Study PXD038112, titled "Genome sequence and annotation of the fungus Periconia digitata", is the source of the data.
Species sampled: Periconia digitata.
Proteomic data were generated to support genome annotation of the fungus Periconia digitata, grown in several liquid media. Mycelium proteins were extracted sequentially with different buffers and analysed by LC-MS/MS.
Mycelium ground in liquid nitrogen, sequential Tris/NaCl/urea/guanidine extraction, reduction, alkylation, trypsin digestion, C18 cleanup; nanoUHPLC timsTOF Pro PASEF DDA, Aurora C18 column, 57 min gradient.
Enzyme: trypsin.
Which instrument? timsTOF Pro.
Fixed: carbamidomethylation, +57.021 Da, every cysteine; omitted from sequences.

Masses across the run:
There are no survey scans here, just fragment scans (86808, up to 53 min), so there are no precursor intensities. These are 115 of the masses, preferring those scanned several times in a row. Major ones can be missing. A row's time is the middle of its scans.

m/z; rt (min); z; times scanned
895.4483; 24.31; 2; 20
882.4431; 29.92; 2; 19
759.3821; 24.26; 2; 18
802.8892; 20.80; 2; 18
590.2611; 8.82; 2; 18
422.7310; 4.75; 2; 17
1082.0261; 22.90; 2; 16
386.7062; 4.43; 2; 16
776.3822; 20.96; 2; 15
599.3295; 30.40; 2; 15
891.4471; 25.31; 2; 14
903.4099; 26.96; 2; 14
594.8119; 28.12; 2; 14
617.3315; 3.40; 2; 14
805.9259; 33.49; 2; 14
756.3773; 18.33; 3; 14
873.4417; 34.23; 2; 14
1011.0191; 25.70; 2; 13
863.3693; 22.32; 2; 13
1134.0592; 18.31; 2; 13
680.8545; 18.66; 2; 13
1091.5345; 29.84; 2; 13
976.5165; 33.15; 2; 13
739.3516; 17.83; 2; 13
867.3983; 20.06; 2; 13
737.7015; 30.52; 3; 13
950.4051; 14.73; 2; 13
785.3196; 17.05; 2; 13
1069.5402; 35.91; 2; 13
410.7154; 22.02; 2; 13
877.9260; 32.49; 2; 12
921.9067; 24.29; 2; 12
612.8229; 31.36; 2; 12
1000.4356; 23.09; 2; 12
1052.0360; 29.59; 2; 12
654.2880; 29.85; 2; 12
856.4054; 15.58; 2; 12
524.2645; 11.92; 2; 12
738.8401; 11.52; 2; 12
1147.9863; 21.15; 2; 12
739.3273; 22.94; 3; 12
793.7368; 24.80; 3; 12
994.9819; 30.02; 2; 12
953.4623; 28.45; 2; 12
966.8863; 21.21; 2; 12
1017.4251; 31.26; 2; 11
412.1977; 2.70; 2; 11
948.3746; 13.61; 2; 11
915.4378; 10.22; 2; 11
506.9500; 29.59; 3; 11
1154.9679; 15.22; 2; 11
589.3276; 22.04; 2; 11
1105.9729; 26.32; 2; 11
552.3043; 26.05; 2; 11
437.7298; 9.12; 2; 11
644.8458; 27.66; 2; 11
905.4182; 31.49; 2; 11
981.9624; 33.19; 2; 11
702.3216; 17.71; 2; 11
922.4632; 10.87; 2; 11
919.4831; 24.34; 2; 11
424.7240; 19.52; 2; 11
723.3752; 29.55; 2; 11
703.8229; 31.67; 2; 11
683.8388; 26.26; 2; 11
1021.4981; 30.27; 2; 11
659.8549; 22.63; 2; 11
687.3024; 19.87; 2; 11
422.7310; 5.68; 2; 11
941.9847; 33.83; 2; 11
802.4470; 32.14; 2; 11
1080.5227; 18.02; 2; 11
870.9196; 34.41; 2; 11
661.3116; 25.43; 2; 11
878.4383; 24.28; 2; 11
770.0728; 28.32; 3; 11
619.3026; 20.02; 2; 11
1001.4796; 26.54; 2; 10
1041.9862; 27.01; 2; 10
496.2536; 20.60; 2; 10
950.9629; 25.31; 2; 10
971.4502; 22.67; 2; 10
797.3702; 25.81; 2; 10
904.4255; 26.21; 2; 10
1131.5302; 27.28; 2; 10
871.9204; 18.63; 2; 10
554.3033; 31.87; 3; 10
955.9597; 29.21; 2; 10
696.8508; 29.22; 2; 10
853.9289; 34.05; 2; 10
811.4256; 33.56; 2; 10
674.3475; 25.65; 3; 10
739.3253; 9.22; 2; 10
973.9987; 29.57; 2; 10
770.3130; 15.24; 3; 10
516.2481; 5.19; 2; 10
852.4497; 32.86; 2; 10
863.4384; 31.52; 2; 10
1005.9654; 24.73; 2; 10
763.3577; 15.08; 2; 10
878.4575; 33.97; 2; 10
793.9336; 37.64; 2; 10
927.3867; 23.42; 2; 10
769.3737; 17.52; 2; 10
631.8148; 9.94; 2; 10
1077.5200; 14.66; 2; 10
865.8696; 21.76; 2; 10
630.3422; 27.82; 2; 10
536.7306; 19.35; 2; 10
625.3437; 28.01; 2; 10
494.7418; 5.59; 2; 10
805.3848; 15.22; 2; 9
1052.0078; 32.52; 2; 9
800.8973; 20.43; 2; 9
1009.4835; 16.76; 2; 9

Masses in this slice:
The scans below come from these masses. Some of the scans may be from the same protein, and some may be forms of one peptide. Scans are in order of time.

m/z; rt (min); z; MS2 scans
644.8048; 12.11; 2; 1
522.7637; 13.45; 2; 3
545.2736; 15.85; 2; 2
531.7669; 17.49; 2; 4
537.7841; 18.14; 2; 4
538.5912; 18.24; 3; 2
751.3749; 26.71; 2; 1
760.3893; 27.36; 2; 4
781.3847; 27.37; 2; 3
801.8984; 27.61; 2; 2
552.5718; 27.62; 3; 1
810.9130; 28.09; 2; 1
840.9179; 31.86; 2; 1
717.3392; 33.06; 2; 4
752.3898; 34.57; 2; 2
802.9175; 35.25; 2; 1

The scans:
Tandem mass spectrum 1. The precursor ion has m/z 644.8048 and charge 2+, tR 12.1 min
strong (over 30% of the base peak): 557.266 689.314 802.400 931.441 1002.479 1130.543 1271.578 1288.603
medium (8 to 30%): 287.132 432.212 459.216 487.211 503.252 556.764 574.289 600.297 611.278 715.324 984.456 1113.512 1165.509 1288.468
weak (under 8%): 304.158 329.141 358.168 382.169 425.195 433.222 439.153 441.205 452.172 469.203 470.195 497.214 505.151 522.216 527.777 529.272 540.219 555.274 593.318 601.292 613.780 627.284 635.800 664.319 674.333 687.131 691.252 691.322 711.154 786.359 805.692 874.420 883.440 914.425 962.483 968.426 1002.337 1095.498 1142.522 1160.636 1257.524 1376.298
Leading candidate: SAQAELDAAQER - confident, 99%
What each peak is: b3 at 287.13; y2 at 304.16; int(QAE) at 329.14; b4 at 358.17; y3 at 432.21; a5 at 459.22; b5-H2O at 469.20; b5 at 487.21; y4 at 503.25; y10-H2O++ at 556.76; y5-NH3 at 557.27; y5 at 574.29; b6 at 600.30; y11++ at 601.29; prec-H2O++ at 635.80; y6 at 689.31; b7 at 715.32; b8 at 786.36; y7 at 802.40; y8-NH3 at 914.43; y8 at 931.44; b10-NH3 at 968.43; y9-H2O at 984.46; y9 at 1002.48; y10-NH3 at 1113.51; y10 at 1130.54; prec at 1288.60

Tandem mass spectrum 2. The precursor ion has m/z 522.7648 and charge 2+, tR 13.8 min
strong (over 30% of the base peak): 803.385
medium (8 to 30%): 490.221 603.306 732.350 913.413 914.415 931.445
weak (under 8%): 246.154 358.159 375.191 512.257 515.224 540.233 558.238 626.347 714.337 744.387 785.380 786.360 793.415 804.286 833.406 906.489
Leading candidate: IQAELDEAR - confident, 99%
What each peak is: y2 at 246.15; y6-NH3++ at 358.16; y3 at 375.19; y4 at 490.22; y5 at 603.31; y6-H2O at 714.34; y6 at 732.35; y7-H2O at 785.38; y7-NH3 at 786.36; y7 at 803.39; y8-NH3 at 914.42; y8 at 931.45

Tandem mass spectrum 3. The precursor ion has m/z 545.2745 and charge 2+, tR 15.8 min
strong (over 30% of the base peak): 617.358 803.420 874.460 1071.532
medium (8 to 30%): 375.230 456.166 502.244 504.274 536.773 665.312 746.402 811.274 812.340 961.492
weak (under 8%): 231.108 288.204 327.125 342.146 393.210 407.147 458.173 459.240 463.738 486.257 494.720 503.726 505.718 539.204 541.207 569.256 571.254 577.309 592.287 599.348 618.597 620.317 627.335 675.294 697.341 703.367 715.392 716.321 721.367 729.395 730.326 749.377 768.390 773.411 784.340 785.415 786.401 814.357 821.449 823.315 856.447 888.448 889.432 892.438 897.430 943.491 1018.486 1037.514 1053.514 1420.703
Leading candidate: QSAGELESLR - confident, 99%
What each peak is: y2 at 288.20; b4-NH3 at 327.13; y3 at 375.23; y7-H2O++ at 393.21; b5-NH3 at 456.17; y4 at 504.27; b6-NH3 at 569.26; y5-H2O at 599.35; y5 at 617.36; y6 at 746.40; b8-H2O at 784.34; y7-H2O at 785.42; y7-NH3 at 786.40; y7 at 803.42; y8-H2O at 856.45; y8 at 874.46; b9-H2O at 897.43; y9-H2O at 943.49; y9 at 961.49

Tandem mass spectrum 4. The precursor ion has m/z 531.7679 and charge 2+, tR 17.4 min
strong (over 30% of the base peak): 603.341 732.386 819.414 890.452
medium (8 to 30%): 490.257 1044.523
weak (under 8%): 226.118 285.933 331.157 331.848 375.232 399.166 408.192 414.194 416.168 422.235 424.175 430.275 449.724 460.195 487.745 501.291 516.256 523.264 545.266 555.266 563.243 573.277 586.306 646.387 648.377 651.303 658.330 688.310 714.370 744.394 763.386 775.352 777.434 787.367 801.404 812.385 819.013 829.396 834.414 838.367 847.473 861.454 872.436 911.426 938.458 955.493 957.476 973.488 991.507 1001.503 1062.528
Leading candidate: ATASELDSLR - confident, 99%
What each peak is: b3-H2O at 226.12; b4 at 331.16; y3 at 375.23; b5 at 460.20; y9-NH3++ at 487.75; y4 at 490.26; prec-NH3++ at 523.26; b6-H2O at 555.27; b6 at 573.28; y5-NH3 at 586.31; y5 at 603.34; b7 at 688.31; y6-H2O at 714.37; y6 at 732.39; b8 at 775.35; y7-H2O at 801.40; y7 at 819.41; y8-H2O at 872.44; y8 at 890.45; y9-H2O at 973.49; y9 at 991.51; prec at 1062.53
Likely interfering peptide: ESAQFAGVVR (2+), giving y4 at 430.28; b5 at 563.24; y6 at 648.38; y8 at 847.47

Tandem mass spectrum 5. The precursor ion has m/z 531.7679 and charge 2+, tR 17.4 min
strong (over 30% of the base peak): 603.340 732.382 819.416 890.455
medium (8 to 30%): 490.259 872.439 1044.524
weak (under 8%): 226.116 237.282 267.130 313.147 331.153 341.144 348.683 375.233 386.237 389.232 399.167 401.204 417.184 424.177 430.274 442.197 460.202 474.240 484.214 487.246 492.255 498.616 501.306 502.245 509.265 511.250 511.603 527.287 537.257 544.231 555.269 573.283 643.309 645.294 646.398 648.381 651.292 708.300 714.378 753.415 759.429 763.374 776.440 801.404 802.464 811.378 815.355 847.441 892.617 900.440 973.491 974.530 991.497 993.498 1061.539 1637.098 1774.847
The same precursor as scan 4 and at about the same time. Recurring here: that scan's b6, y3, y4, y5, y6, y7, y8 and y9.
Leading candidate: ATASELDSLR - confident, 99%
What each peak is: b3-H2O at 226.12; b4-H2O at 313.15; b4 at 331.15; y3 at 375.23; y7-H2O++ at 401.20; b5-H2O at 442.20; b5 at 460.20; y9-H2O++ at 487.25; y4 at 490.26; b6-H2O at 555.27; b6 at 573.28; y5 at 603.34; y6-H2O at 714.38; y6 at 732.38; y7-H2O at 801.40; y7 at 819.42; y8-H2O at 872.44; y8 at 890.46; y9-H2O at 973.49; y9 at 991.50

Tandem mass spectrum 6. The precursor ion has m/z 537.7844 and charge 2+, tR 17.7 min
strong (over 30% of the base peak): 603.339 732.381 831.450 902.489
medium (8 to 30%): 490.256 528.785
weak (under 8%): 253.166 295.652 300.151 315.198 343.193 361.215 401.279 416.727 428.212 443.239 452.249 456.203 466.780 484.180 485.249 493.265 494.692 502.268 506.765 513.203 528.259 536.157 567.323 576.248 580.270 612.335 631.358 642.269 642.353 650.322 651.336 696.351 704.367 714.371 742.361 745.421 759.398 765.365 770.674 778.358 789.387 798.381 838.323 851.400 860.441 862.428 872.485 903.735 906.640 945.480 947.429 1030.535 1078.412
Leading candidate: ATAVELESVR - confident, 99%
What each peak is: int(AVE) at 300.15; a4 at 315.20; b4 at 343.19; y3 at 361.22; y4 at 490.26; y9-H2O++ at 493.27; y9++ at 502.27; prec-H2O++ at 528.79; y5 at 603.34; b7-H2O at 696.35; y6 at 732.38; y7 at 831.45; y8 at 902.49

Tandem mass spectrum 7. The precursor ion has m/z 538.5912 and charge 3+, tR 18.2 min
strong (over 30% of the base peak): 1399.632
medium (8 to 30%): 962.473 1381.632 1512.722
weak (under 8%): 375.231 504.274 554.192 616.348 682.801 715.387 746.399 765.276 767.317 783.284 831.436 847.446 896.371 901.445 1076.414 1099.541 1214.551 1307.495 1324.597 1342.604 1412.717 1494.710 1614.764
Leading candidate: TLGQDHDTEIESLR - confident, 99%
What each peak is: y3 at 375.23; y4 at 504.27; y6 at 746.40; b7 at 767.32; y7 at 847.45; y8 at 962.47; y9 at 1099.54; y10 at 1214.55; y11-H2O at 1324.60; y11 at 1342.60; y12-H2O at 1381.63; y12 at 1399.63; y13-H2O at 1494.71; y13 at 1512.72

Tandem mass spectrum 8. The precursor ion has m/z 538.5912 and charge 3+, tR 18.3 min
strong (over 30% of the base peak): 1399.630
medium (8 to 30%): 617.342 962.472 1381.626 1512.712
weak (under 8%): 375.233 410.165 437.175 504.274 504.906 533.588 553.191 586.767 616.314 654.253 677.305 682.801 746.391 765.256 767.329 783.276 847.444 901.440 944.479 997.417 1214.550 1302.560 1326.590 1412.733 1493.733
The same precursor as scan 7 and at about the same time. Shared peaks include that scan's y3, y4, y6, y7, y8, y10, y12 and y13.
Leading candidate: TLGQDHDTEIESLR - confident, 99%
What each peak is: y3 at 375.23; y4 at 504.27; y6 at 746.39; b7 at 767.33; y7 at 847.44; y8-H2O at 944.48; y8 at 962.47; b9 at 997.42; y10 at 1214.55; b12 at 1326.59; y12-H2O at 1381.63; y12 at 1399.63; y13 at 1512.71

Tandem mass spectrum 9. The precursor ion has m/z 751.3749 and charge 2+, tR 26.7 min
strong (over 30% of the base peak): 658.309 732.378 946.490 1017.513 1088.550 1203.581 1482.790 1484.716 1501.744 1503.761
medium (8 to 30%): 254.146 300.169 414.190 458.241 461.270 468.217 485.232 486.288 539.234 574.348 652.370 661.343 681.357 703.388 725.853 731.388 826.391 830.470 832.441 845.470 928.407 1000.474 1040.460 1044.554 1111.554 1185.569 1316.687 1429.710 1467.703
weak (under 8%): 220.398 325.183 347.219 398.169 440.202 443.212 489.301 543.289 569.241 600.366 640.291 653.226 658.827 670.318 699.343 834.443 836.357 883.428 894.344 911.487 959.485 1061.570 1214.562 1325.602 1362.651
Leading candidate: ANLDAANEELNSLK - confident, 99%
What each peak is: y4 at 461.27; b5-NH3 at 468.22; b5 at 485.23; y5 at 574.35; y12++ at 658.83; b7 at 670.32; y6 at 703.39; y7 at 832.44; b9 at 928.41; y8 at 946.49; y9 at 1017.51; y10 at 1088.55; y11-H2O at 1185.57; y11 at 1203.58; y12 at 1316.69; prec at 1501.74

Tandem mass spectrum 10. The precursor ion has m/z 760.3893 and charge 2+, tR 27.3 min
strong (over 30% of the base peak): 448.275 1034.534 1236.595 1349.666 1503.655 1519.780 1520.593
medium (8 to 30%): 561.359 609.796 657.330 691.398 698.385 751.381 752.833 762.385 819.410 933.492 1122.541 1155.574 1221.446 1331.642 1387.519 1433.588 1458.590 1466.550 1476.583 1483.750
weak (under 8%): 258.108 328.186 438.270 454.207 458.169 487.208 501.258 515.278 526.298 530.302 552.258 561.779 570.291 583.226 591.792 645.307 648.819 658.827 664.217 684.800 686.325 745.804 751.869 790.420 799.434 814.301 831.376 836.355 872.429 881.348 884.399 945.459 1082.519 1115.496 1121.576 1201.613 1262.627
Leading candidate: AVIDSTNEELTSLK - confident, 99%
What each peak is: int(VID) at 328.19; y4 at 448.28; y5 at 561.36; y11-H2O++ at 609.80; prec-H2O++ at 751.38; y8 at 933.49; y9 at 1034.53; y10 at 1121.58; y11 at 1236.60; y12 at 1349.67; prec at 1519.78

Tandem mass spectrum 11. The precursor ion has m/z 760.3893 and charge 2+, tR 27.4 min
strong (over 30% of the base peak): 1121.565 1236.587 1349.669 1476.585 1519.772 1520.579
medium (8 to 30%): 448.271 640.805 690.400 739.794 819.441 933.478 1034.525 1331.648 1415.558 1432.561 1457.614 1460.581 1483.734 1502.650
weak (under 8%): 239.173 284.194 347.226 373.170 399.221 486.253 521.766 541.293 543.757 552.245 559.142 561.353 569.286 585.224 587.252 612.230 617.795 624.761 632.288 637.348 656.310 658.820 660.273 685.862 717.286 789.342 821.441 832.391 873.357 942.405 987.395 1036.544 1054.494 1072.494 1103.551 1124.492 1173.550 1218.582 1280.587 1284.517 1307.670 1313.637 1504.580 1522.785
The same precursor as scan 10 and at about the same time. Shared peaks include that scan's y4, y5, y8, y9, y10, y11 and y12.
Leading candidate: AVIDSTNEELTSLK - confident, 99%
What each peak is: b3 at 284.19; y3 at 347.23; b4 at 399.22; y4 at 448.27; b5 at 486.25; y5 at 561.35; b6-H2O at 569.29; y6 at 690.40; y7 at 819.44; y8 at 933.48; b9-NH3 at 942.41; y9 at 1034.53; b10-H2O at 1054.49; b10 at 1072.49; y10-H2O at 1103.55; y10 at 1121.57; b11 at 1173.55; y11-H2O at 1218.58; y11 at 1236.59; y12-H2O at 1331.65; y12 at 1349.67; prec at 1519.77

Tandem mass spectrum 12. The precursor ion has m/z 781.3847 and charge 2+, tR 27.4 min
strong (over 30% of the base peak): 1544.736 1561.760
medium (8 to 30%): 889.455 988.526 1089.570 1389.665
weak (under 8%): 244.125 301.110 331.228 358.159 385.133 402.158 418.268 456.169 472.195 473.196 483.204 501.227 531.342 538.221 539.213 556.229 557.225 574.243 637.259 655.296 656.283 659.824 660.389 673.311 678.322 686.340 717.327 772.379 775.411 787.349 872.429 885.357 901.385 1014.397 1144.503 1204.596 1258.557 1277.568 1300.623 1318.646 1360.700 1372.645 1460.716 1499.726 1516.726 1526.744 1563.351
Leading candidate: TAANDTVNDELSALK - confident, 99%
What each peak is: b3 at 244.13; int(AND) at 301.11; y3 at 331.23; int(DEL) at 358.16; int(ANDT) at 402.16; y4 at 418.27; b5-NH3 at 456.17; b5 at 473.20; y5 at 531.34; b6-H2O at 556.23; b6-NH3 at 557.23; b6 at 574.24; b7-H2O at 655.30; b7-NH3 at 656.28; y12++ at 659.82; y6 at 660.39; b7 at 673.31; y13-H2O++ at 686.34; prec-H2O++ at 772.38; y7 at 775.41; b8 at 787.35; y8-NH3 at 872.43; b9-NH3 at 885.36; y8 at 889.46; y9 at 988.53; b10-NH3 at 1014.40; y10 at 1089.57; b11 at 1144.50; y11 at 1204.60; y12-H2O at 1300.62; y12 at 1318.65; y13-NH3 at 1372.65; y13 at 1389.67; y14 at 1460.72; prec at 1561.76

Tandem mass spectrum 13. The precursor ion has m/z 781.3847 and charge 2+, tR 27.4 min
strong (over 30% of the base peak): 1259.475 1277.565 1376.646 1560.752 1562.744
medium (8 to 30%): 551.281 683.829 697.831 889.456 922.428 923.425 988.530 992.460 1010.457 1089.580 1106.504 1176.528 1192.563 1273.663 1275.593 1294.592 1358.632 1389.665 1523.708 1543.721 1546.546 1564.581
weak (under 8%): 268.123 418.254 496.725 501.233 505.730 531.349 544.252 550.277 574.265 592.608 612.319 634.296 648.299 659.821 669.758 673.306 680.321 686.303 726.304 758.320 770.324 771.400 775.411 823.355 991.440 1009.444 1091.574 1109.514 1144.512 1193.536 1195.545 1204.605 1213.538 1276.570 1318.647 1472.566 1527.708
Same precursor as scan 12 and at about the same time. Shared peaks include that scan's y7, y8, y9, y10, y11, y12, y12++ and y13.
Leading candidate: TAANDTVNDELSALK - probable, 90%
What each peak is: y5 at 531.35; y12++ at 659.82; b7 at 673.31; b8-NH3 at 770.32; y7 at 775.41; y8 at 889.46; y9 at 988.53; y10 at 1089.58; b11 at 1144.51; y11 at 1204.61; b12-H2O at 1213.54; y12 at 1318.65; y13 at 1389.67

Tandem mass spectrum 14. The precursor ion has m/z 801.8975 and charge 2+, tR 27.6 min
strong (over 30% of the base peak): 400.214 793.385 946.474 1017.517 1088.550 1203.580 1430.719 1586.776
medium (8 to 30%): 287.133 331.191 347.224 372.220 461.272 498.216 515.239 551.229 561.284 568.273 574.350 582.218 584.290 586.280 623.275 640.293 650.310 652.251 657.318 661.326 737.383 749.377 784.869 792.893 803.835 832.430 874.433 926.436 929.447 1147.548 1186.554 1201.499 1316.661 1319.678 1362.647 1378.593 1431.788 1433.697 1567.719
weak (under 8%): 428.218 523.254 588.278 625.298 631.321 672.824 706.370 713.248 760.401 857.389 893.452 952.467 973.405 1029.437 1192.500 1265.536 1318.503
Compared with scan 9, the neutral mass is about 101.05 Da heavier. The peaks in common include scan 9's y4, y5, y7, y8, y9, y10, y11 and y12. Shifted by that mass: scan 9's b5 to 586.28 (b6 here), b9 to 1029.44 (b10 here).
Leading candidate: TANLDAANEELNSLK - confident, 99%
What each peak is: b3 at 287.13; y3 at 347.22; a4 at 372.22; b4 at 400.21; y4 at 461.27; b5-NH3 at 498.22; b5 at 515.24; b6-H2O at 568.27; y5 at 574.35; b6 at 586.28; b7-NH3 at 640.29; y12-NH3++ at 650.31; b7 at 657.32; prec-H2O++ at 792.89; prec-NH3++ at 793.39; y7 at 832.43; y8-NH3 at 929.45; y8 at 946.47; y9 at 1017.52; b10 at 1029.44; y10 at 1088.55; y11-NH3 at 1186.55; y11 at 1203.58; y12 at 1316.66; y13 at 1430.72
Likely interfering peptide: GALGGTCLNVGCIPSK (2+), giving y6 at 661.33; y7 at 760.40; y8 at 874.43; y10 at 1147.55; y13 at 1362.65

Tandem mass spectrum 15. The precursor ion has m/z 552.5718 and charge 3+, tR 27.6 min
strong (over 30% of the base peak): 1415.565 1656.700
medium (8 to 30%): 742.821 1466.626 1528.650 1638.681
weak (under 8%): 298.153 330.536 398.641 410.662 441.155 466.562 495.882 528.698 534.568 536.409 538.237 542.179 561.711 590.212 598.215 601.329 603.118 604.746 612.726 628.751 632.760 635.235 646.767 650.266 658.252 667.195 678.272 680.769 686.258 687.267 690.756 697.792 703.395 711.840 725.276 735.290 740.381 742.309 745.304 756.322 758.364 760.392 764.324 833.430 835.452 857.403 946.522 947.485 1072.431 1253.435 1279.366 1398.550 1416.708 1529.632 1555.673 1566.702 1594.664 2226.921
Leading candidate: TANLDAANEELNSLK with an iron(III) ion in place of three protons (+52.911 Da); the site is not settled - unlikely, 35%
What each peak is: y11++ at 628.75; y6 at 703.40; y13++ at 742.31; y13-NH3 at 1466.63

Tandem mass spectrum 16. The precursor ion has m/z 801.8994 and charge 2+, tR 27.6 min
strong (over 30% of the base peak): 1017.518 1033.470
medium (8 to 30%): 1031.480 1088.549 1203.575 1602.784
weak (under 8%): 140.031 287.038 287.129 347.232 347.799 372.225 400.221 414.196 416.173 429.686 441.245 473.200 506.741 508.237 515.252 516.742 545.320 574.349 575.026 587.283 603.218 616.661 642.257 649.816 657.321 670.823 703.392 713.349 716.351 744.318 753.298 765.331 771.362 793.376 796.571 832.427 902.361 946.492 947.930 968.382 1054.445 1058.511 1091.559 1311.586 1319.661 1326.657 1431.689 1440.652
The same precursor as scan 14 and at about the same time. Shared peaks include scan 14's b7, y3, y5, y7, y8, y9, y10 and y11.
Leading candidate: TANLDAANEELNSLK - confident, 99%
What each peak is: y3 at 347.23; a4 at 372.23; b4 at 400.22; int(ANLD) at 414.20; b5 at 515.25; y5 at 574.35; b7 at 657.32; y6 at 703.39; b8 at 771.36; prec-NH3++ at 793.38; y7 at 832.43; y8 at 946.49; y9 at 1017.52; y10 at 1088.55; y11 at 1203.58; prec at 1602.78

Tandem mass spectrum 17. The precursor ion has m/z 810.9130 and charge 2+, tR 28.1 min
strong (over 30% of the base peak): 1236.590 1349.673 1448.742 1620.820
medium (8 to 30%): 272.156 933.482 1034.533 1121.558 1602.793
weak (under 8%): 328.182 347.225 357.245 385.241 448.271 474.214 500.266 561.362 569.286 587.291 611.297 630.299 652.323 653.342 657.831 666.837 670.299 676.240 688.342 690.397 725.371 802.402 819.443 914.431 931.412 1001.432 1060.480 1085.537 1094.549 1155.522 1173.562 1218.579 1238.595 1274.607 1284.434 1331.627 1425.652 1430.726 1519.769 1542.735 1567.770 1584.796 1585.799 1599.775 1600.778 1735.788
Relative to scan 10, this peptide measures about 101.05 Da heavier. Recurring here: scan 10's y4, y5, y8, y9, y10, y11 and y12.
Leading candidate: TAVIDSTNEELTSLK - confident, 99%
What each peak is: b3 at 272.16; int(VID) at 328.18; y3 at 347.23; a4 at 357.25; b4 at 385.24; y4 at 448.27; b5 at 500.27; y5 at 561.36; b6-H2O at 569.29; b6 at 587.29; y12-NH3++ at 666.84; b7 at 688.34; y6 at 690.40; b8 at 802.40; y7 at 819.44; y8 at 933.48; y9 at 1034.53; b10 at 1060.48; y10 at 1121.56; b11 at 1173.56; y11-H2O at 1218.58; y11 at 1236.59; b12 at 1274.61; y12 at 1349.67; y13-H2O at 1430.73; y13 at 1448.74; y14 at 1519.77; prec at 1620.82

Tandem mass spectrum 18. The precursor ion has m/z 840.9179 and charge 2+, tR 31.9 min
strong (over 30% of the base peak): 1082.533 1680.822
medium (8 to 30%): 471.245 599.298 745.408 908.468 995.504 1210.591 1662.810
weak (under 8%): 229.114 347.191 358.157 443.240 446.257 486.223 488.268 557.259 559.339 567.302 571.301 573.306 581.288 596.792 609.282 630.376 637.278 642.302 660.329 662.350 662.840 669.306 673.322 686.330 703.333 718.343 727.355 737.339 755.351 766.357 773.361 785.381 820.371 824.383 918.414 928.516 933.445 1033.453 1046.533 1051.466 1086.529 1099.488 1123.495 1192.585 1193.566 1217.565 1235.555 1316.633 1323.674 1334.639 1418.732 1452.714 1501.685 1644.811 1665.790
Leading candidate: LDELQSSYDALVAEK - confident, 99%
What each peak is: b2 at 229.11; y3 at 347.19; b3 at 358.16; y4 at 446.26; b4 at 471.25; y5 at 559.34; b5-H2O at 581.29; y11-H2O++ at 596.79; b5 at 599.30; y6 at 630.38; y12++ at 662.35; b6-NH3 at 669.31; b6 at 686.33; y13-NH3++ at 718.34; y7 at 745.41; b7-H2O at 755.35; b7 at 773.36; y8 at 908.47; b8-H2O at 918.41; y9 at 995.50; b9-H2O at 1033.45; b9 at 1051.47; y10 at 1082.53; y11-H2O at 1192.59; y11-NH3 at 1193.57; y11 at 1210.59; b11-H2O at 1217.57; b11 at 1235.56; b12-H2O at 1316.63; y12 at 1323.67; b12 at 1334.64; y13 at 1452.71; prec at 1680.82

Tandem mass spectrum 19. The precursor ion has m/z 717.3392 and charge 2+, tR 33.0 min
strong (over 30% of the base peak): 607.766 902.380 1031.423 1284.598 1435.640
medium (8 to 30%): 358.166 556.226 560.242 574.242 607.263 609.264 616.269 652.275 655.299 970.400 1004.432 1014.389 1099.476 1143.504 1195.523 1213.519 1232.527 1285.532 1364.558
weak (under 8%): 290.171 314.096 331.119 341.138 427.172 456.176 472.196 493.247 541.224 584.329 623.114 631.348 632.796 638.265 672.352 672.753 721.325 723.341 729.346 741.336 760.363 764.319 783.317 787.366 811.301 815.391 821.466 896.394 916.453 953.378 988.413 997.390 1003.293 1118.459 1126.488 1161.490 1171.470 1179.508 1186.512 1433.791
Compared with scan 12, this peptide measures about 128.09 Da lighter. Recurring here: scan 12's b6 and b8. Shifted by that mass: scan 12's y4 to 290.17 (y3 here).
Leading candidate: TAANDTVNDELSAL - probable, 90%
What each peak is: y3 at 290.17; b4-NH3 at 341.14; b4 at 358.17; b5-NH3 at 456.18; b6-H2O at 556.23; b6 at 574.24; b7-H2O at 655.30; b8 at 787.37; b9 at 902.38; b10-NH3 at 1014.39; b10 at 1031.42; b11-H2O at 1126.49; b12-H2O at 1213.52; b13-NH3 at 1285.53

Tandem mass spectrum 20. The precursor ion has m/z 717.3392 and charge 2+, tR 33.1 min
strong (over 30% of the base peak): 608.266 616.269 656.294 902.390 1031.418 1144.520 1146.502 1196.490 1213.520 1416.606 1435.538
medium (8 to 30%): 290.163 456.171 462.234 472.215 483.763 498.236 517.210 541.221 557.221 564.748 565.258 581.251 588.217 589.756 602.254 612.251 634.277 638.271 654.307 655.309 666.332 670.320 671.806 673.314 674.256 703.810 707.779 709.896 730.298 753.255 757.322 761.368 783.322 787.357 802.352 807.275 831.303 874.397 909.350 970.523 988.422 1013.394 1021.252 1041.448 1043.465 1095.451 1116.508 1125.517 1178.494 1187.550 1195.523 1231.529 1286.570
Same precursor as scan 19 and at about the same time. Recurring here: scan 19's b8, b9 and b10.
Leading candidate: TAANDTVNDELSAL - probable, 85%
What each peak is: b5-NH3 at 456.17; b6-NH3 at 557.22; b7-H2O at 655.31; b7-NH3 at 656.29; b7 at 673.31; y7 at 761.37; b8 at 787.36; b9 at 902.39; b10 at 1031.42; a11 at 1116.51; b11 at 1144.52; b12-H2O at 1213.52; b12 at 1231.53

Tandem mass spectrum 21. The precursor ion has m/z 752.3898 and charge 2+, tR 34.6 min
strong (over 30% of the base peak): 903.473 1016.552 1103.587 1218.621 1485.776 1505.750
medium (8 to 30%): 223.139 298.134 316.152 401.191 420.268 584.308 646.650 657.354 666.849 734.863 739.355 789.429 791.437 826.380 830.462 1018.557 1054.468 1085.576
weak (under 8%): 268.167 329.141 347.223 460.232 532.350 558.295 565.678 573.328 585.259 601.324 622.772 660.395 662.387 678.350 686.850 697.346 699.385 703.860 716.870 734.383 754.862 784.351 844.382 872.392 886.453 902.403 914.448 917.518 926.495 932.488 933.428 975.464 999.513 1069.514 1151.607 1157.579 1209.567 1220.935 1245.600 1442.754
Leading candidate: ATLDSINEELASLK - confident, 99%
What each peak is: b3-H2O at 268.17; y3 at 347.22; b6 at 601.32; y12-H2O++ at 657.35; y6 at 660.40; b7-H2O at 697.35; y13++ at 716.87; y7 at 789.43; b8-H2O at 826.38; y8-NH3 at 886.45; y8 at 903.47; y9-NH3 at 999.51; y9 at 1016.55; b10-NH3 at 1069.51; y10-H2O at 1085.58; y10 at 1103.59; b11 at 1157.58; y11 at 1218.62

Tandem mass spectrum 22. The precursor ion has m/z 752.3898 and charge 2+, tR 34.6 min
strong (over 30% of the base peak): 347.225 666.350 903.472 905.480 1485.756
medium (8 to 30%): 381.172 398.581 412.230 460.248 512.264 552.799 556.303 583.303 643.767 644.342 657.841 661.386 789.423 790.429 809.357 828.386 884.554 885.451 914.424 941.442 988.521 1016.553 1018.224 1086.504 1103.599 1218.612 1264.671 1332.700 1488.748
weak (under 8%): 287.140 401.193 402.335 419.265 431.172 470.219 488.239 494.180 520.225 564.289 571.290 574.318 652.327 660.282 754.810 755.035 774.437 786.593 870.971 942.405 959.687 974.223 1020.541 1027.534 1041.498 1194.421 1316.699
Same precursor as scan 21 and at about the same time. Recurring here: scan 21's y3, y7, y8, y9, y10 and y11.
Leading candidate: ATLDSINEELASLK - confident, 99%
What each peak is: y3 at 347.23; b5-H2O at 470.22; b6-H2O at 583.30; y12-NH3++ at 657.84; y12++ at 666.35; y7 at 789.42; y8-H2O at 885.45; y8 at 903.47; y9 at 1016.55; y10 at 1103.60; y11 at 1218.61

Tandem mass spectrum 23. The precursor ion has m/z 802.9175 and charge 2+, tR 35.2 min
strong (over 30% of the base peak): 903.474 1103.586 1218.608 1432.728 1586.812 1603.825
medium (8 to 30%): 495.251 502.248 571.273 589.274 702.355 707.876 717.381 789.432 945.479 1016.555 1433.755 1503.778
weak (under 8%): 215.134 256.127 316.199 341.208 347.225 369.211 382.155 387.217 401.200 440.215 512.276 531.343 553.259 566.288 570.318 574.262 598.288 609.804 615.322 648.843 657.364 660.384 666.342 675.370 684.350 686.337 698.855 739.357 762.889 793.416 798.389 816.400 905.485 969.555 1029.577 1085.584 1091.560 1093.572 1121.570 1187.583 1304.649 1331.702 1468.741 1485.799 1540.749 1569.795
Against scan 21, this peptide measures about 101.06 Da heavier. Recurring here: that scan's y3, y6, y7, y8, y9, y10 and y11.
Leading candidate: TATLDSINEELASLK - confident, 99%
What each peak is: b3-H2O at 256.13; y3 at 347.23; b4-H2O at 369.21; b4 at 387.22; int(ATLD) at 401.20; b5 at 502.25; y5 at 531.34; b6-H2O at 571.27; b6 at 589.27; y11++ at 609.80; y6 at 660.38; y12++ at 666.34; b7-H2O at 684.35; b7 at 702.36; y13-H2O++ at 707.88; y7 at 789.43; b8-H2O at 798.39; b8 at 816.40; y8 at 903.47; y9 at 1016.56; y10-H2O at 1085.58; y10 at 1103.59; b11 at 1187.58; y11 at 1218.61; y12 at 1331.70; y13 at 1432.73; y14-H2O at 1485.80; y14 at 1503.78

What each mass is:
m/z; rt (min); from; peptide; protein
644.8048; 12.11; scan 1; SAQAELDAAQER; Uncharacterized protein (A0A9W4XNP3)
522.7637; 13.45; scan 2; IQAELDEAR; Uncharacterized protein (A0A9W4XNP3)
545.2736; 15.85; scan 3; QSAGELESLR; Uncharacterized protein (A0A9W4XNP3)
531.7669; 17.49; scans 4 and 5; ATASELDSLR; Uncharacterized protein (A0A9W4XNP3)
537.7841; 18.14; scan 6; ATAVELESVR; Uncharacterized protein (A0A9W4XNP3)
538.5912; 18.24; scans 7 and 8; TLGQDHDTEIESLR; Uncharacterized protein (A0A9W4XNP3)
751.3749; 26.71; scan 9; ANLDAANEELNSLK; Uncharacterized protein (A0A9W4XNP3)
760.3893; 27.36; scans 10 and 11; AVIDSTNEELTSLK; Uncharacterized protein (A0A9W4XNP3)
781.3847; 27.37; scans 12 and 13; TAANDTVNDELSALK; Uncharacterized protein (A0A9W4XNP3)
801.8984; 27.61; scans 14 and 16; TANLDAANEELNSLK; Uncharacterized protein (A0A9W4XNP3)
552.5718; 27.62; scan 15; TANLDAANEELNSLK plus an iron(III) ion in place of three protons (+52.911 Da), site not determined (only a guess); Uncharacterized protein (A0A9W4XNP3), if the peptide is right
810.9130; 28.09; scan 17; TAVIDSTNEELTSLK; Uncharacterized protein (A0A9W4XNP3)
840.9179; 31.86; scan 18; LDELQSSYDALVAEK; Uncharacterized protein (A0A9W4XNP3)
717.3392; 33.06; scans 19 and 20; TAANDTVNDELSAL; Uncharacterized protein (A0A9W4XNP3)
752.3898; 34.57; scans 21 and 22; ATLDSINEELASLK; Uncharacterized protein (A0A9W4XNP3)
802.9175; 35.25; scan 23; TATLDSINEELASLK; Uncharacterized protein (A0A9W4XNP3)

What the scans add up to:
- Scans 1, 2, 3, 4, 5, 6, 7, 8, 9, 10, 11, 12, 13, 14, 16, 17, 18, 19, 20, 21, 22 and 23: 15 peptides of Uncharacterized protein (PDIGIT_LOCUS4824, A0A9W4XNP3). These scans cover residues 857-865, 867-878, 885-898, 909-923, 938-952, 959-983, 990-1014, 1036-1045 and 1052-1066 of its 1828 residues. Scan 15 may belong here too.